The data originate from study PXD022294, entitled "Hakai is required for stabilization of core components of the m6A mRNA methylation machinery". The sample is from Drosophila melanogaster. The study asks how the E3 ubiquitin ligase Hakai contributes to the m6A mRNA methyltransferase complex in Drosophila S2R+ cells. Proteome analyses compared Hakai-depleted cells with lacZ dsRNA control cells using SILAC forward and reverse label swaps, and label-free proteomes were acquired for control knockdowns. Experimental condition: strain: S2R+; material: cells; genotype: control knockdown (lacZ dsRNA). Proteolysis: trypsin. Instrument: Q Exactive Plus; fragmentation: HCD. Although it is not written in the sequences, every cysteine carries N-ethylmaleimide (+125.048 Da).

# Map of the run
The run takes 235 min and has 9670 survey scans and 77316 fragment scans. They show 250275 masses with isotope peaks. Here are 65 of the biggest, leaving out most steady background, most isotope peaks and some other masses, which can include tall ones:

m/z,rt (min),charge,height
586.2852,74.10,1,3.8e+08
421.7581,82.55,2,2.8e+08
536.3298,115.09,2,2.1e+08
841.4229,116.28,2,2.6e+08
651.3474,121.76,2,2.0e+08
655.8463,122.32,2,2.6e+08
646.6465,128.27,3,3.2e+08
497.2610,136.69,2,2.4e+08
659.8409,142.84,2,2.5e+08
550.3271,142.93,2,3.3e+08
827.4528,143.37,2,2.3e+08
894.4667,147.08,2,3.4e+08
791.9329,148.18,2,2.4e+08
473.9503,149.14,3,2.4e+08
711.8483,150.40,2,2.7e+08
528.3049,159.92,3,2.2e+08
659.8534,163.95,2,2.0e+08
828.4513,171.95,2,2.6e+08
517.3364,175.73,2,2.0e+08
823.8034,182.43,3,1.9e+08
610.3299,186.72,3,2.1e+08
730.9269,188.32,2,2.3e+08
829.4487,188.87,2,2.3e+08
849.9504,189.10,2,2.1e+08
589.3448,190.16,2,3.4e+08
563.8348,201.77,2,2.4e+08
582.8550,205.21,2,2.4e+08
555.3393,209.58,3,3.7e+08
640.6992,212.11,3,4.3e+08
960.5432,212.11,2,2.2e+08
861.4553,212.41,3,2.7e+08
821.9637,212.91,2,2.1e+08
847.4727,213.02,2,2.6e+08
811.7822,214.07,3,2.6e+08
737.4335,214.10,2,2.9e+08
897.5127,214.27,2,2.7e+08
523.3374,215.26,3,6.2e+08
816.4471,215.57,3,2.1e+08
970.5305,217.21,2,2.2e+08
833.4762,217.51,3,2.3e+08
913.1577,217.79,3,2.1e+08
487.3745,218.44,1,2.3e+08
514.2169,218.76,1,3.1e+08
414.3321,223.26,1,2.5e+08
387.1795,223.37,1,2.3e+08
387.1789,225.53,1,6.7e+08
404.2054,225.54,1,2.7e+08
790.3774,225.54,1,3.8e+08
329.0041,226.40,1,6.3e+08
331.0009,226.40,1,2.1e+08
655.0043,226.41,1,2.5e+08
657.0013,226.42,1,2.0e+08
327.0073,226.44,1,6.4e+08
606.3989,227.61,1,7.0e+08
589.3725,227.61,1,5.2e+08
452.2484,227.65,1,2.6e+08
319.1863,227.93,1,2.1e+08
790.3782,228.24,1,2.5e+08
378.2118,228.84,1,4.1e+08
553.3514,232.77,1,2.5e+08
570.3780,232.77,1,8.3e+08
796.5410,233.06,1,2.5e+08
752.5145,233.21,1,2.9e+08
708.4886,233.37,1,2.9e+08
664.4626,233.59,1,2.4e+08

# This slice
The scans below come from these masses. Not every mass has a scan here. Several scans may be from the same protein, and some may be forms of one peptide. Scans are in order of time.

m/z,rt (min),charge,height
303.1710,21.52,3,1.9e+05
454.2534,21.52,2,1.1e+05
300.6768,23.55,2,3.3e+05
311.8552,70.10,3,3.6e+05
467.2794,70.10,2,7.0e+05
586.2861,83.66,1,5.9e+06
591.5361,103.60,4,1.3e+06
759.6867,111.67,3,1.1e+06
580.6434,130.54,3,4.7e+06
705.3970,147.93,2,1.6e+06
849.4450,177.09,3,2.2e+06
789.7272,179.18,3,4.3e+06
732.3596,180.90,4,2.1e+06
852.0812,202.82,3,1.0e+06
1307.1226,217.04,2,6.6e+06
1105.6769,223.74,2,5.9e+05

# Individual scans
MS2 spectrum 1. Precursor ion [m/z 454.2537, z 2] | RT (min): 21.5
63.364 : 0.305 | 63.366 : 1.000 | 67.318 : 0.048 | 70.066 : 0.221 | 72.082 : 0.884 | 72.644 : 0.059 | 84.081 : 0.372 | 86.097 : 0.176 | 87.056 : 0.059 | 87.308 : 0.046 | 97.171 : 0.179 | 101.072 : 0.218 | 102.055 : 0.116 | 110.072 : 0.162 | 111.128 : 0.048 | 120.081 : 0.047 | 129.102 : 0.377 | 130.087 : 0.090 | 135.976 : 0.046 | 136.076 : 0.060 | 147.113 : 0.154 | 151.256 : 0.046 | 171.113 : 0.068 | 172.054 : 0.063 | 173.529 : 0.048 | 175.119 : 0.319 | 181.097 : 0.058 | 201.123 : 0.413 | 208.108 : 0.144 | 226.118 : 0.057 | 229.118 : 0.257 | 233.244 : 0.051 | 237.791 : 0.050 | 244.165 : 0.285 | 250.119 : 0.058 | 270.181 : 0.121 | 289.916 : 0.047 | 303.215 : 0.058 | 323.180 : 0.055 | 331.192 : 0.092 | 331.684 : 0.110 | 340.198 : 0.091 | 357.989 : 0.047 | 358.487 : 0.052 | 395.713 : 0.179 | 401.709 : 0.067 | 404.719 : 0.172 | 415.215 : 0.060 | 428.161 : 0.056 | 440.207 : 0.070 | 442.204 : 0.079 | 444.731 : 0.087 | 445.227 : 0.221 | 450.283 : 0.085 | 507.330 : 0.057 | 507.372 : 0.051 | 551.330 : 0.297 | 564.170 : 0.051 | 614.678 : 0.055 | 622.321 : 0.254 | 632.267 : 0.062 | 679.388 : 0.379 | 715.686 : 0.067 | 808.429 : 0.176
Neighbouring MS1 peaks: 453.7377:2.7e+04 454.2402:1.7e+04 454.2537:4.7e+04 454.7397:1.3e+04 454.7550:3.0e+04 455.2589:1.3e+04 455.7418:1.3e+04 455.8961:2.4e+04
Best match: VEQTFKR, 0.99
Protein: Hsc70Cb, isoform G (Hsp110, M9MSL3)
Peak assignments:
m/z 72.082: V immonium
m/z 84.081: K-NH3 immonium
m/z 101.072: Q immonium
m/z 102.055: E immonium
m/z 120.081: F immonium
m/z 175.119: y1
m/z 201.123: a2
m/z 229.118: b2
m/z 303.215: y2
m/z 331.192: y5-H2O^2
m/z 331.684: y5-NH3^2
m/z 340.198: y5^2
m/z 395.713: y6-H2O^2
m/z 404.719: y6^2
m/z 450.283: y3
m/z 551.330: y4
m/z 679.388: y5
m/z 808.429: y6

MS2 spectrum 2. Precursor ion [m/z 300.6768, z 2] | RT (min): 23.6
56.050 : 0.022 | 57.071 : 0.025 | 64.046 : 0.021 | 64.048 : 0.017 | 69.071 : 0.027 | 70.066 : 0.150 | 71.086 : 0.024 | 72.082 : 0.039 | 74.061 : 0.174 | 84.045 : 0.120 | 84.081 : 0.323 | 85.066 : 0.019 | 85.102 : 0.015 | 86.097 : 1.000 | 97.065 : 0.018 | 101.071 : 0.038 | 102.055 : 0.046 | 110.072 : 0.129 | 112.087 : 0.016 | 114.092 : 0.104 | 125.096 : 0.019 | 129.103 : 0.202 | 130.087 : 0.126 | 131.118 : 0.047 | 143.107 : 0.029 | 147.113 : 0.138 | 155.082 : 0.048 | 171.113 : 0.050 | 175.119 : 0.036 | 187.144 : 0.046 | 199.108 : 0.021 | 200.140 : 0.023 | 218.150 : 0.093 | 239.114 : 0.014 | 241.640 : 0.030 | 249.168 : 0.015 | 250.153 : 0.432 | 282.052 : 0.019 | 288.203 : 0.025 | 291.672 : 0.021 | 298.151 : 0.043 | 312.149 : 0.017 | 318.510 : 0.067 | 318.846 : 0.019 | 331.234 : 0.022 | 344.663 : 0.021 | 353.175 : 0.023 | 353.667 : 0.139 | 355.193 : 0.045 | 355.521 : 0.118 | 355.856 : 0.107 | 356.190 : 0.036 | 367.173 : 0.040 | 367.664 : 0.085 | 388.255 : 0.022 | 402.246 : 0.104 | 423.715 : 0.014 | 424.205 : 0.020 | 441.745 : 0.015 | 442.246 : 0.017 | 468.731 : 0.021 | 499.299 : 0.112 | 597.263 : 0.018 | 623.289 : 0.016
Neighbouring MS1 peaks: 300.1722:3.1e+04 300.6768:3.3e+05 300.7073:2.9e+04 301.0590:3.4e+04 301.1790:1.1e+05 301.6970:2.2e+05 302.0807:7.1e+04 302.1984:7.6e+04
Best match: unidentified

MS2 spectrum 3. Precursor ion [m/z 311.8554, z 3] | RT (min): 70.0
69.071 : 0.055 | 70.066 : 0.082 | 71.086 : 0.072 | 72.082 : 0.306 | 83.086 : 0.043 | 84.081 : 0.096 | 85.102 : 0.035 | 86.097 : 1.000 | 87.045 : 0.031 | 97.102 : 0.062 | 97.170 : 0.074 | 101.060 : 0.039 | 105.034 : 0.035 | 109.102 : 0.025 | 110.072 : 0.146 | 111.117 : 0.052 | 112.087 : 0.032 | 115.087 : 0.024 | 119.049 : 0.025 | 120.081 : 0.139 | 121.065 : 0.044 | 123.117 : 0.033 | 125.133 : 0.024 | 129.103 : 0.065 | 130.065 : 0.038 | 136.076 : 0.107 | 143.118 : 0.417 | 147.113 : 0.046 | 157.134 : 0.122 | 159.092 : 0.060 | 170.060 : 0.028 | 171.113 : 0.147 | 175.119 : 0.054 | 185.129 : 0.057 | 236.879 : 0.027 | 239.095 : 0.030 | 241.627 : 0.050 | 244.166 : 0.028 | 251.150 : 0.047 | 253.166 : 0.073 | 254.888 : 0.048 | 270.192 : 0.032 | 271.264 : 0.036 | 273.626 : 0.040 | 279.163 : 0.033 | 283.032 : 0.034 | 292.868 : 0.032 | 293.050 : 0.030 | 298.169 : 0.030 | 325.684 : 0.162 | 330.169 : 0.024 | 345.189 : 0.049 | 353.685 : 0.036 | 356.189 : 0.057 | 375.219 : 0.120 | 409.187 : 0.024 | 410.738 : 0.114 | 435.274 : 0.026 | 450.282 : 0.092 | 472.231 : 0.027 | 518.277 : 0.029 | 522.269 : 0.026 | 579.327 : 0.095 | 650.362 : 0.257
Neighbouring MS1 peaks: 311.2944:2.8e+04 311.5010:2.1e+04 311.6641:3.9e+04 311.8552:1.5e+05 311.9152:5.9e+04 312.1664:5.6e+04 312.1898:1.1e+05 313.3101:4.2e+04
Best match: LAVAEFRK, 0.99
Protein: Hsc70Cb, isoform G (Hsp110, M9MSL3)
Peak assignments:
m/z 72.082: V immonium
m/z 84.081: K-NH3 immonium
m/z 86.097: L/I immonium
m/z 112.087: R-NH3 immonium
m/z 120.081: F immonium
m/z 129.103: y1-H2O
m/z 143.118: int. AV-CO
m/z 147.113: y1
m/z 157.134: a2
m/z 171.113: int. AV
m/z 185.129: b2
m/z 325.684: y5^2
m/z 375.219: y6^2
m/z 410.738: y7^2
m/z 450.282: y3
m/z 579.327: y4
m/z 650.362: y5

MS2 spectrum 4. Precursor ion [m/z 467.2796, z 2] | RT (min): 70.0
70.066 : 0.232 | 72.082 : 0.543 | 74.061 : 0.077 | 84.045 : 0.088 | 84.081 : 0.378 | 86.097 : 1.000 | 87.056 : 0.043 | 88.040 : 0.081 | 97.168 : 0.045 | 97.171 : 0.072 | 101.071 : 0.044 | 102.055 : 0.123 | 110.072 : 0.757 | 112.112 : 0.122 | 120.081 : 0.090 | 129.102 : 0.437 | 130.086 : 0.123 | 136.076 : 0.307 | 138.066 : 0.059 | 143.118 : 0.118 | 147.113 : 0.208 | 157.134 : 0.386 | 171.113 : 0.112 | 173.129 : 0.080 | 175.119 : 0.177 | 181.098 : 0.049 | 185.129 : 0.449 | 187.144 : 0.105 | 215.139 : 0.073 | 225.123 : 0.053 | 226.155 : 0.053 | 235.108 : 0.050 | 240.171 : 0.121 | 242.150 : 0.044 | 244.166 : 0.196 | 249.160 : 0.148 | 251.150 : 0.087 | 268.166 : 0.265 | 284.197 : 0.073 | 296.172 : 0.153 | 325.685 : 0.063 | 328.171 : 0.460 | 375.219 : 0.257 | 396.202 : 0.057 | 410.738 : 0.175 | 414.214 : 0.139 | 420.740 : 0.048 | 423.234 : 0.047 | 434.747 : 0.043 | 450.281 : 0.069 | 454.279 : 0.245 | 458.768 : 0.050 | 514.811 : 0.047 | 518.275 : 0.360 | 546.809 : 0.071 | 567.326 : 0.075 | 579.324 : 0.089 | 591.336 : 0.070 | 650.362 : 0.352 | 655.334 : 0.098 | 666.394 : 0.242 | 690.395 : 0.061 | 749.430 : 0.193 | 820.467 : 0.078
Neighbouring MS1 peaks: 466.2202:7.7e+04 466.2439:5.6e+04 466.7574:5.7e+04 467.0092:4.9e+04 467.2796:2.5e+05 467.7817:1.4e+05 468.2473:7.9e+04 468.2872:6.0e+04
Same neutral mass as scan 3, in a different charge state and at about the same time. Recurring here: scan 3's b2, y1, y3, y4, y5, y5^2, y6^2 and y7^2.
Best match: LAVAEFRK, 0.99
Protein: Hsc70Cb, isoform G (Hsp110, M9MSL3)
Peak assignments:
m/z 72.082: V immonium
m/z 84.045: E-H2O immonium
m/z 84.081: K-NH3 immonium
m/z 86.097: L/I immonium
m/z 102.055: E immonium
m/z 120.081: F immonium
m/z 129.102: y1-H2O
m/z 130.086: y1-NH3
m/z 147.113: y1
m/z 157.134: a2
m/z 185.129: b2
m/z 242.150: int. AVA
m/z 284.197: b3
m/z 325.685: y5^2
m/z 375.219: y6^2
m/z 410.738: y7^2
m/z 450.281: y3
m/z 458.768: parent-NH3^2
m/z 579.324: y4
m/z 650.362: y5
m/z 749.430: y6
m/z 820.467: y7

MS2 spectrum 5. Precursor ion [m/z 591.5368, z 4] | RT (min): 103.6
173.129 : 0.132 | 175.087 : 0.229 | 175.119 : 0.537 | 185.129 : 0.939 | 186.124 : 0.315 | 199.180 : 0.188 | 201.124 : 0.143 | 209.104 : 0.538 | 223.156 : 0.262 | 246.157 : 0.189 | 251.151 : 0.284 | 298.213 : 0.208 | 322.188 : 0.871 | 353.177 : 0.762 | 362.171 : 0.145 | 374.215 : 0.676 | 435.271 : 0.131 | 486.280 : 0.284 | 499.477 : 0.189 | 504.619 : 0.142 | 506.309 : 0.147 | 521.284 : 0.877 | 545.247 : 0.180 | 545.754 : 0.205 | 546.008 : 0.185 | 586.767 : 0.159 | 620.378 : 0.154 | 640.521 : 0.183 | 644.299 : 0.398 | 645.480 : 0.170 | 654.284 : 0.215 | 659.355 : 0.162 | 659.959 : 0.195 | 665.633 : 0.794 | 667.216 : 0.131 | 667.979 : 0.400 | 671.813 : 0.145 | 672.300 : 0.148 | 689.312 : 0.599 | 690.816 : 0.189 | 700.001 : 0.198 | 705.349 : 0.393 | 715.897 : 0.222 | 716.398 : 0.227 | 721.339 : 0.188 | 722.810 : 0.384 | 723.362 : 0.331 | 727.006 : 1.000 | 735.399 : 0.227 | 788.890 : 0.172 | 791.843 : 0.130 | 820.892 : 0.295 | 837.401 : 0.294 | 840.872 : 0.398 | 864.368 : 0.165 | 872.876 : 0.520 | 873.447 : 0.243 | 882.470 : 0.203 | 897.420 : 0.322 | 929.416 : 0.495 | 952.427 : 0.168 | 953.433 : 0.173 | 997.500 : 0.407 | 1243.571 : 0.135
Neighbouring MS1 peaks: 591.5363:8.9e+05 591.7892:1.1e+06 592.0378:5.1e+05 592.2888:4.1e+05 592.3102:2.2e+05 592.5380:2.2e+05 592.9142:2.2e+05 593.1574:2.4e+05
Best match: unassigned

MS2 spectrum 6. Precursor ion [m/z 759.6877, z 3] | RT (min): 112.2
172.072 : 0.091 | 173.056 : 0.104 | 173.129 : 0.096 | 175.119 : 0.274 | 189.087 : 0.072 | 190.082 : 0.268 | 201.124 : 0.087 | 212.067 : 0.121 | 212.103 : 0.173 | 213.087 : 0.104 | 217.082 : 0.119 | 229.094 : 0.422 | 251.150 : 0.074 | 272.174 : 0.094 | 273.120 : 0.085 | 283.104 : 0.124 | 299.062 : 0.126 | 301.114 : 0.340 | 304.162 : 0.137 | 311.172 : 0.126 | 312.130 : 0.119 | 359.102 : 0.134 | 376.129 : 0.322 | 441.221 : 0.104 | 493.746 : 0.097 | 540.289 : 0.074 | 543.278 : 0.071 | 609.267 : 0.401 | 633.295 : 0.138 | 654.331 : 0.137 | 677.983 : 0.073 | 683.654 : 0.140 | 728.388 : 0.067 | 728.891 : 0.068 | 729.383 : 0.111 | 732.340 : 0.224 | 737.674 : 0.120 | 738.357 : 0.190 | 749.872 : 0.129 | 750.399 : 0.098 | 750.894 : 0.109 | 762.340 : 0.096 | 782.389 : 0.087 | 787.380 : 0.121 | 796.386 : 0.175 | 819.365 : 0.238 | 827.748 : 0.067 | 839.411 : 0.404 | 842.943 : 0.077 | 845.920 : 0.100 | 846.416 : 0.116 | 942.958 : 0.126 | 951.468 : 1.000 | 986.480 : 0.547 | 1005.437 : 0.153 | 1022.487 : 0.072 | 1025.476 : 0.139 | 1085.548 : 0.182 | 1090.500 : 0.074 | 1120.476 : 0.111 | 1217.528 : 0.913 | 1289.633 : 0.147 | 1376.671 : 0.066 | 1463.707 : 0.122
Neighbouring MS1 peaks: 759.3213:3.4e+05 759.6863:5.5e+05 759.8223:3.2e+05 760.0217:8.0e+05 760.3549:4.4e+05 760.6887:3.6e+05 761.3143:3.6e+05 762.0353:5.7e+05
Best match: NNM[Oxidation]PNVQSSGFVFGQNVHER, 0.99
Protein: LD02979p (RanBP3, Q9VCI7)
Peak assignments:
m/z 175.119: y1
m/z 212.067: b2-NH3
m/z 212.103: int. PN
m/z 229.094: b2
m/z 304.162: y2
m/z 311.172: int. PNV
m/z 312.130: b3-CH4SO
m/z 359.102: b3-NH3
m/z 376.129: b3
m/z 441.221: y3
m/z 493.746: y8^2
m/z 540.289: y4
m/z 543.278: y9^2
m/z 654.331: y5
m/z 738.357: parent-CH4SO^3
m/z 782.389: y6
m/z 787.380: y14-H2O^2
m/z 796.386: y14^2
m/z 839.411: y7
m/z 845.920: y15^2
m/z 846.416: y15^2+i
m/z 942.958: y17-NH3^2
m/z 951.468: y17^2
m/z 986.480: y8
m/z 1085.548: y9
m/z 1289.633: y11
m/z 1376.671: y12
m/z 1463.707: y13

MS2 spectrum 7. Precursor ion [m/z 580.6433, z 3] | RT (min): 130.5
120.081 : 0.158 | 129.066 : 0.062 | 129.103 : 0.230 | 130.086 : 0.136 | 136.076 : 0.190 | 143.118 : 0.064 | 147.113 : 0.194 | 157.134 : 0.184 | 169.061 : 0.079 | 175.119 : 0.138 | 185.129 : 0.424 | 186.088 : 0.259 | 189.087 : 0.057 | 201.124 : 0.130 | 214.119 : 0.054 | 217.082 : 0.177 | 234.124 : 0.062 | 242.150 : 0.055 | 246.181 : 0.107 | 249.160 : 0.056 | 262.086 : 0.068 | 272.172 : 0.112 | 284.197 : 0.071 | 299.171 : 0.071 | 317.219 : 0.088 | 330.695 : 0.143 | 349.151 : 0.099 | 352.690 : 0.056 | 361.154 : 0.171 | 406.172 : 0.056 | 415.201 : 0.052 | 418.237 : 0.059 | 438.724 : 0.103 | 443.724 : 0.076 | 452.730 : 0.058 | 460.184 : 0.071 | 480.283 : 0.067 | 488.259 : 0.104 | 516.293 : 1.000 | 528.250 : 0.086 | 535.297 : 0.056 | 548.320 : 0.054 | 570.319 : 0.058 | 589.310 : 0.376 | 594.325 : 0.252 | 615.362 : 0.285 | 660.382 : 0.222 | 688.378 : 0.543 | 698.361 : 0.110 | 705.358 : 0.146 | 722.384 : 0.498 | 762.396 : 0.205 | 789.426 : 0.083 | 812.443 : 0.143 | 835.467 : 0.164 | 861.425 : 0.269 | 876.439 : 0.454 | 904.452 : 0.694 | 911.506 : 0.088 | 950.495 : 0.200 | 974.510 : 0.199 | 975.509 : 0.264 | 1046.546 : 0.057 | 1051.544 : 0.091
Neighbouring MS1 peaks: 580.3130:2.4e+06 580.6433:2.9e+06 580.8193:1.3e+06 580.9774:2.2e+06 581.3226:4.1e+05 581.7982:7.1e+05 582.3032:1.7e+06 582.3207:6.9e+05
Best match: VREFGVTDIQNYAVK via the M+1 peak, 0.99
Protein: Hsc70Cb, isoform G (Hsp110, M9MSL3)
Peak assignments:
m/z 120.081: b2-NH3^2
m/z 129.103: y1-H2O
m/z 130.086: y1-NH3
m/z 136.076: Y immonium
m/z 147.113: y1
m/z 246.181: y2
m/z 317.219: y3
m/z 349.151: int. NYA
m/z 406.172: int. QNY
m/z 418.237: y7^2
m/z 443.724: b8-H2O^2
m/z 452.730: b8^2
m/z 480.283: y4
m/z 589.310: b5
m/z 594.325: y5
m/z 660.382: a6
m/z 688.378: b6
m/z 705.358: y6-NH3
m/z 722.384: y6
m/z 789.426: b7
m/z 835.467: y7
m/z 904.452: b8
m/z 950.495: y8
m/z 1051.544: y9

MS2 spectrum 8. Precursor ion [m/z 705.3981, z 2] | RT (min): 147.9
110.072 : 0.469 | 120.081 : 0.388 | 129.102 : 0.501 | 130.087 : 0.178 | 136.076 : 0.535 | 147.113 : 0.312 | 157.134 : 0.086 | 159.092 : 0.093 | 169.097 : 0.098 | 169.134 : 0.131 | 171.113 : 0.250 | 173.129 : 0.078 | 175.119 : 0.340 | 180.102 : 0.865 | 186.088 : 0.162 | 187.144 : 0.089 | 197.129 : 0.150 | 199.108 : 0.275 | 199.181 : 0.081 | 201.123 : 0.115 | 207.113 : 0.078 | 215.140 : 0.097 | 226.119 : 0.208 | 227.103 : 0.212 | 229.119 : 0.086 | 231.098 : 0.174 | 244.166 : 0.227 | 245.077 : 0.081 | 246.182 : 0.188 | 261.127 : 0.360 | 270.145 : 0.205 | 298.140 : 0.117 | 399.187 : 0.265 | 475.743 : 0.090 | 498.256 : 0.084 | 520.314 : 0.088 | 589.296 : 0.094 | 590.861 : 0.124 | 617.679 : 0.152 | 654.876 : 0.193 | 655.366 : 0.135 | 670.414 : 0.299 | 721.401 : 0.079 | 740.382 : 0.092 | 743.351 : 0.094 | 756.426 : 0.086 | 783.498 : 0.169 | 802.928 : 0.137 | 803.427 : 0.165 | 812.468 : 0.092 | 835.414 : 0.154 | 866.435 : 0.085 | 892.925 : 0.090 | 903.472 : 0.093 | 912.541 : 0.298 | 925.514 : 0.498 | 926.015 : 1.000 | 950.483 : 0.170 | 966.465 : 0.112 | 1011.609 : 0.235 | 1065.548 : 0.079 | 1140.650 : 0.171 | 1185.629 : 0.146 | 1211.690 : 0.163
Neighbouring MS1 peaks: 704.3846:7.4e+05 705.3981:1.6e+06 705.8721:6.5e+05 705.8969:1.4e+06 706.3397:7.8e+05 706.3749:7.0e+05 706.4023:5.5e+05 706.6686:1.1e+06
Best match: TPAEVELPEVVVK, 0.99
Protein: Enhancer of polycomb-like protein (E(Pc), A0A0B4KFP2)
Peak assignments:
m/z 129.102: y1-H2O
m/z 130.087: y1-NH3
m/z 147.113: y1
m/z 171.113: a2
m/z 199.108: b2
m/z 246.182: y2
m/z 270.145: b3
m/z 298.140: int. PAE
m/z 399.187: b4
m/z 498.256: b5
m/z 654.876: y12^2
m/z 670.414: y6
m/z 740.382: b7
m/z 783.498: y7
m/z 912.541: y8
m/z 1011.609: y9
m/z 1065.548: b10
m/z 1140.650: y10
m/z 1211.690: y11

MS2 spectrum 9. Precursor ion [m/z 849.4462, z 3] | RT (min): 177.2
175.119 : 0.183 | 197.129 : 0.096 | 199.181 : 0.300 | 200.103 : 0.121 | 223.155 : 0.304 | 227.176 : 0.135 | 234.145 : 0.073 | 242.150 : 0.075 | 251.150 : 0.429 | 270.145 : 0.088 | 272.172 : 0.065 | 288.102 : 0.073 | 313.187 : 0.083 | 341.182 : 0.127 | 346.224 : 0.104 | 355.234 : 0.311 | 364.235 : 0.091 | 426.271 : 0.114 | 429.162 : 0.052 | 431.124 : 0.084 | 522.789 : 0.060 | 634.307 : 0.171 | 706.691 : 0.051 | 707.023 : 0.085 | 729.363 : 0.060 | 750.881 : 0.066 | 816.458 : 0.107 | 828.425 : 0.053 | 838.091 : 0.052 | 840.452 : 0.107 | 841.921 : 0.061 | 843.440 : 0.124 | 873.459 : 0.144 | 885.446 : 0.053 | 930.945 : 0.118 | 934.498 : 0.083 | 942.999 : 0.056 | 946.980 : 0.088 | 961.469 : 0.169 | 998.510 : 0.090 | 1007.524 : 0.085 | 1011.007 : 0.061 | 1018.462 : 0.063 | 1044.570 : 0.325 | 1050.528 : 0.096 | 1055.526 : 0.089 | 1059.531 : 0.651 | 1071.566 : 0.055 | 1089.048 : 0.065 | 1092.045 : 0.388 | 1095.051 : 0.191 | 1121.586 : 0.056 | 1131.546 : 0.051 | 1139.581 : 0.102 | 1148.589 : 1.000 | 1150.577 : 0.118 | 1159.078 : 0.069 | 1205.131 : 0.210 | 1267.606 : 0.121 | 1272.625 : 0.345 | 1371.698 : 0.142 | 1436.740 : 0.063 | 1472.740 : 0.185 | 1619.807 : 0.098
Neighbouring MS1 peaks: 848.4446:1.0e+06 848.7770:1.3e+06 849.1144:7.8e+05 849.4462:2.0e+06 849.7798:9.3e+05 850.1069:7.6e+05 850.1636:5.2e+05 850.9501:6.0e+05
Best match: LIQAPVGSSAFTVCPTAETLKER via the M+3 peak, 0.99
Protein: Enhancer of polycomb-like protein (E(Pc), A0A0B4KFP2)
Peak assignments:
m/z 175.119: y1
m/z 199.181: a2
m/z 227.176: b2
m/z 270.145: int. PTA
m/z 313.187: int. IQA
m/z 341.182: int. PVGS
m/z 355.234: b3
m/z 426.271: b4
m/z 522.789: y9^2
m/z 961.469: y17^2
m/z 1011.007: y18^2
m/z 1044.570: y9
m/z 1050.528: y19-H2O^2
m/z 1059.531: y19^2
m/z 1095.051: y20^2
m/z 1159.078: y21^2
m/z 1272.625: y10
m/z 1371.698: y11
m/z 1472.740: y12
m/z 1619.807: y13

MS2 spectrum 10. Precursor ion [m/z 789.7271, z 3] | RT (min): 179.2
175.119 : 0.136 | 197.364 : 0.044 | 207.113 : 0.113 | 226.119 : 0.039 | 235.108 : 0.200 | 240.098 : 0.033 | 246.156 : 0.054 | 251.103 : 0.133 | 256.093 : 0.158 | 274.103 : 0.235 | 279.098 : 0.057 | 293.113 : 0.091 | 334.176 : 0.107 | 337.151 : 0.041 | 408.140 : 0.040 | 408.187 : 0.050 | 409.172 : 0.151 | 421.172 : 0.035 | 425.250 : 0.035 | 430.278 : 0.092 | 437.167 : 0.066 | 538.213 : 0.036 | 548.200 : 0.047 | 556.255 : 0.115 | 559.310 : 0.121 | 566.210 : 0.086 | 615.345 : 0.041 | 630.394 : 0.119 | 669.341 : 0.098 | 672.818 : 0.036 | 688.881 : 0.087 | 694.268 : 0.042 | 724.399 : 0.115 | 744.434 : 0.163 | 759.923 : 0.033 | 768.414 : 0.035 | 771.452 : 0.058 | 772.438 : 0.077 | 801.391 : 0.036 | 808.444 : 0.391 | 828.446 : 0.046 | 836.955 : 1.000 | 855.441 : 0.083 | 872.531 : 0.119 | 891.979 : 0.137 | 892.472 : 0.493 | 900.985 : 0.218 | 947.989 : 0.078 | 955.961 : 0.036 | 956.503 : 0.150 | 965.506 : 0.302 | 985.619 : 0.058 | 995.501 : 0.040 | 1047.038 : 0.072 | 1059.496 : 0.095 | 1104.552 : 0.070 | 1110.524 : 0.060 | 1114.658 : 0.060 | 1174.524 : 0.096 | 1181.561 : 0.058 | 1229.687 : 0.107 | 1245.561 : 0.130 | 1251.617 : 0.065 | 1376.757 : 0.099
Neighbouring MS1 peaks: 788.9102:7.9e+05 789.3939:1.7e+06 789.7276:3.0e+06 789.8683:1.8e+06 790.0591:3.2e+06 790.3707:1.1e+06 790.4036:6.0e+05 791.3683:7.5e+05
Best match: ASDYEQGPAAFDELKNSIAIAR via the M+1 peak, 0.99
Protein: Hsc70Cb, isoform G (Hsp110, M9MSL3)
Peak assignments:
m/z 175.119: y1
m/z 226.119: int. GPA
m/z 246.156: y2
m/z 251.103: int. DY-CO
m/z 256.093: b3-H2O
m/z 274.103: b3
m/z 279.098: int. DY
m/z 293.113: int. YE
m/z 408.140: int. DYE
m/z 409.172: a4
m/z 421.172: int. YEQ
m/z 430.278: y4
m/z 437.167: b4
m/z 538.213: a5
m/z 548.200: b5-H2O
m/z 566.210: b5
m/z 615.345: y11^2
m/z 630.394: y6
m/z 688.881: y12^2
m/z 694.268: b6
m/z 724.399: y13^2
m/z 744.434: y7
m/z 759.923: y14^2
m/z 808.444: y15^2
m/z 828.446: y16-NH3^2
m/z 836.955: y16^2
m/z 872.531: y8
m/z 891.979: y17-H2O^2
m/z 892.472: y17-NH3^2
m/z 900.985: y17^2
m/z 956.503: y18-H2O^2
m/z 965.506: y18^2
m/z 985.619: y9
m/z 1047.038: y19^2
m/z 1104.552: y20^2
m/z 1114.658: y10
m/z 1229.687: y11
m/z 1376.757: y12

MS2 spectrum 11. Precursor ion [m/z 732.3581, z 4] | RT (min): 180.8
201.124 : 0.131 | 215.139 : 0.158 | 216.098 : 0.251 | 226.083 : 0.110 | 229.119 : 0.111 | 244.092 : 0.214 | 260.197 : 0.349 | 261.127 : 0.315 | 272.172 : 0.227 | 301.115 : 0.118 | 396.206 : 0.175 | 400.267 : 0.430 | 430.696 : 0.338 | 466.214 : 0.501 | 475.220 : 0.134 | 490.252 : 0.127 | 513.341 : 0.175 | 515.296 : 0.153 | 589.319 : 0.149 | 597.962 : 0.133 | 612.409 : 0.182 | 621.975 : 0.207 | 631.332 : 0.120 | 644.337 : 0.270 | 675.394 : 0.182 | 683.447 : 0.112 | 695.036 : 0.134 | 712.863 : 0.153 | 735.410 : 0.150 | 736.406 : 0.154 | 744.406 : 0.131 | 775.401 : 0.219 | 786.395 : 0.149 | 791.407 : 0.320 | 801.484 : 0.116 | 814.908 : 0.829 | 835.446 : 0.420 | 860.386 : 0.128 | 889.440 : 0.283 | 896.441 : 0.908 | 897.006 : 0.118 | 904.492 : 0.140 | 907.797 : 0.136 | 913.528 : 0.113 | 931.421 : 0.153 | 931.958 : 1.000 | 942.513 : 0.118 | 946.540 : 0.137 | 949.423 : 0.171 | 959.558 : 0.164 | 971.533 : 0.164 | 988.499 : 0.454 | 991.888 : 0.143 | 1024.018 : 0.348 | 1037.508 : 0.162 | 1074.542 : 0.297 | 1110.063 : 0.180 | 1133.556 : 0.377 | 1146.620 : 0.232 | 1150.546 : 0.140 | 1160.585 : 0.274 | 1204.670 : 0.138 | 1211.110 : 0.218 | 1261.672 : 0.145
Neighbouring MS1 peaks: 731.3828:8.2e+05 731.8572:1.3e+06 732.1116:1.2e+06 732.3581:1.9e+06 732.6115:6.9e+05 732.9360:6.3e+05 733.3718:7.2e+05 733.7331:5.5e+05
Best match: LM[Oxidation]NETTATALAYGFYKNDLFEDKPR via the M+2 peak, 0.99
Protein: Hsc70Cb, isoform G (Hsp110, M9MSL3)
Peak assignments:
m/z 201.124: int. DL-CO
m/z 216.098: int. NE-CO
m/z 226.083: int. NE-H2O
m/z 229.119: int. DL
m/z 244.092: int. NE
m/z 261.127: b2
m/z 272.172: y2
m/z 396.206: y6^2
m/z 400.267: y3
m/z 515.296: y4
m/z 597.962: y14^3
m/z 631.332: y10^2
m/z 644.337: y5
m/z 712.863: y11^2
m/z 786.395: y12^2
m/z 791.407: y6
m/z 814.908: y13^2
m/z 860.386: b8-H2O
m/z 896.441: b16^2
m/z 904.492: y7
m/z 931.421: b9-H2O
m/z 931.958: y15^2
m/z 949.423: b9
m/z 988.499: y16^2
m/z 1024.018: y17^2
m/z 1074.542: y18^2
m/z 1110.063: y19^2
m/z 1133.556: b11
m/z 1160.585: y20^2
m/z 1211.110: y21^2

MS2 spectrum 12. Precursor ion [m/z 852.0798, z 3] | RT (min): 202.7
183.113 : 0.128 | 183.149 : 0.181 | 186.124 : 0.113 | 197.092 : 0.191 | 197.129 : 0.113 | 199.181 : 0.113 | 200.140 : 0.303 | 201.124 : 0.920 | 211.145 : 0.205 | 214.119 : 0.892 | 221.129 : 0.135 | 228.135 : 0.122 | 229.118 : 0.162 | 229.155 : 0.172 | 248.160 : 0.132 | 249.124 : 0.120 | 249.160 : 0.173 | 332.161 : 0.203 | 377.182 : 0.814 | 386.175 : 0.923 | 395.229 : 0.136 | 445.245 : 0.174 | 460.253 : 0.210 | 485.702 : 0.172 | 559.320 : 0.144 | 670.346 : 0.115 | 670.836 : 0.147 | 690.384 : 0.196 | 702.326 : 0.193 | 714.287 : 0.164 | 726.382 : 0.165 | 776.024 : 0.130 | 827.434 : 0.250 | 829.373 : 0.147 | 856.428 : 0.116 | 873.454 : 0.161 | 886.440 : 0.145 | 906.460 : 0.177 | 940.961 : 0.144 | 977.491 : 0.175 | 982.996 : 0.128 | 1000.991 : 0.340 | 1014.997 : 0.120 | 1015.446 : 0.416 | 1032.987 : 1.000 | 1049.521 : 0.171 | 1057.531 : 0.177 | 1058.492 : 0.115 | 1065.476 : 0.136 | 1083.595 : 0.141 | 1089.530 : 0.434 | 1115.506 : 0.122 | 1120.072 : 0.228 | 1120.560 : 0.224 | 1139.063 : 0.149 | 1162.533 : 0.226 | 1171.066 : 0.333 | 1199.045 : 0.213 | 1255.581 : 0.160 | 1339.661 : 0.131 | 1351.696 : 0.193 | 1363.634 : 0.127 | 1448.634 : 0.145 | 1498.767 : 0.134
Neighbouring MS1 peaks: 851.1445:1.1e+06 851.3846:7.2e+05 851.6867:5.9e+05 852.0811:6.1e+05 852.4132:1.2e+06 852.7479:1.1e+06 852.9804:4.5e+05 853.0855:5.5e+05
Best match: VNYLGEDQHFGPEQLTAM[Oxidation]LFTK, 0.90
Protein: Hsc70Cb, isoform G (Hsp110, M9MSL3)
Peak assignments:
m/z 186.124: a2
m/z 197.092: b2-NH3
m/z 214.119: b2
m/z 248.160: y2
m/z 377.182: b3
m/z 395.229: y3
m/z 726.382: y6
m/z 827.434: y7
m/z 1000.991: y18-CH4SO^2
m/z 1015.446: b18-NH3^2
m/z 1032.987: y18^2
m/z 1057.531: y19-CH4SO^2
m/z 1089.530: y19^2
m/z 1139.063: y20-CH4SO^2
m/z 1171.066: y20^2
m/z 1351.696: y12
m/z 1498.767: y13

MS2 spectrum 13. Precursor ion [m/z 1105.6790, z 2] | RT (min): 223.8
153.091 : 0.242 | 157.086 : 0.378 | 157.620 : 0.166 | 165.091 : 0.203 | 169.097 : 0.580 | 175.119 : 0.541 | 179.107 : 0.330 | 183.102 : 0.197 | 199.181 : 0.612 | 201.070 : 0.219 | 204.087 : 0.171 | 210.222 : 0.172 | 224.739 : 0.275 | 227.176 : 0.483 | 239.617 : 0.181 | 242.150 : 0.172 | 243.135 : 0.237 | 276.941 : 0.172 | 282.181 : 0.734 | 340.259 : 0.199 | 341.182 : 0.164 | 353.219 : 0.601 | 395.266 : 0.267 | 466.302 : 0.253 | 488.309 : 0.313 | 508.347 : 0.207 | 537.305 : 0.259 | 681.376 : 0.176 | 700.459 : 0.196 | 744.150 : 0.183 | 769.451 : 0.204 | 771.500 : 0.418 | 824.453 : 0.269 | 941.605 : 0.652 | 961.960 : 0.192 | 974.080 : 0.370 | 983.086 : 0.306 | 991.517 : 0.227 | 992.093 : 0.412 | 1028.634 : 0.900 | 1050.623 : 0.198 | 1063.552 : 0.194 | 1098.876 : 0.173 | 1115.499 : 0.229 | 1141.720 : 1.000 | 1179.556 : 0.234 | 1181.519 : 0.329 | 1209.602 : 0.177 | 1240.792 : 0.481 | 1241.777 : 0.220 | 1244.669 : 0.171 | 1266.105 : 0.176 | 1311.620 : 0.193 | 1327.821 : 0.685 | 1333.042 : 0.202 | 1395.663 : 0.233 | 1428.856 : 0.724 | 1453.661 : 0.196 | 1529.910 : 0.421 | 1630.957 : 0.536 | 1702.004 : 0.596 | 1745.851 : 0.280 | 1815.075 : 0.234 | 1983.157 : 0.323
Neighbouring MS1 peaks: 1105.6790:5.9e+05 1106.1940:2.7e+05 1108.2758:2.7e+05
Best match: no peptide assigned

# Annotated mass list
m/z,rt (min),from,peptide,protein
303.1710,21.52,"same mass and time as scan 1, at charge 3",VEQTFKR,Hsp110
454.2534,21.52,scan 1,VEQTFKR,Hsp110
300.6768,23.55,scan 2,unknown,-
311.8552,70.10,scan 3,LAVAEFRK,Hsp110
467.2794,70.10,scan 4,LAVAEFRK,Hsp110
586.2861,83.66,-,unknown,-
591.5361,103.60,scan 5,unknown,-
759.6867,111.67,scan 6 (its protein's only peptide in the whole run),NNM[Oxidation]PNVQSSGFVFGQNVHER,RanBP3 (rests on one peptide)
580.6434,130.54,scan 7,VREFGVTDIQNYAVK via the M+1 peak,Hsp110
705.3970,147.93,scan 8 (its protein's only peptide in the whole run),TPAEVELPEVVVK,E(Pc) (rests on one peptide)
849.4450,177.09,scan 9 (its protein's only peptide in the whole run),LIQAPVGSSAFTVCPTAETLKER via the M+3 peak,E(Pc) (rests on one peptide)
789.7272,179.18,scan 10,ASDYEQGPAAFDELKNSIAIAR via the M+1 peak,Hsp110
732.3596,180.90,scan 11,LM[Oxidation]NETTATALAYGFYKNDLFEDKPR via the M+2 peak,Hsp110
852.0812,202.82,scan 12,VNYLGEDQHFGPEQLTAM[Oxidation]LFTK,Hsp110
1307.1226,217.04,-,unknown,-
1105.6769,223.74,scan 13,unknown,-

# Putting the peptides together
- Scans 1, 3, 4, 7, 10, 11 and 12: 6 peptides of Hsc70Cb, isoform G (Hsp110, M9MSL3). These scans cover residues 103-124, 170-194, 314-320, 386-400 and 686-715 of its 836 residues.
- Scans 8 and 9: 2 peptides of Enhancer of polycomb-like protein (E(Pc), A0A0B4KFP2). These scans cover residues 1213-1235 and 1253-1265 of its 2097 residues.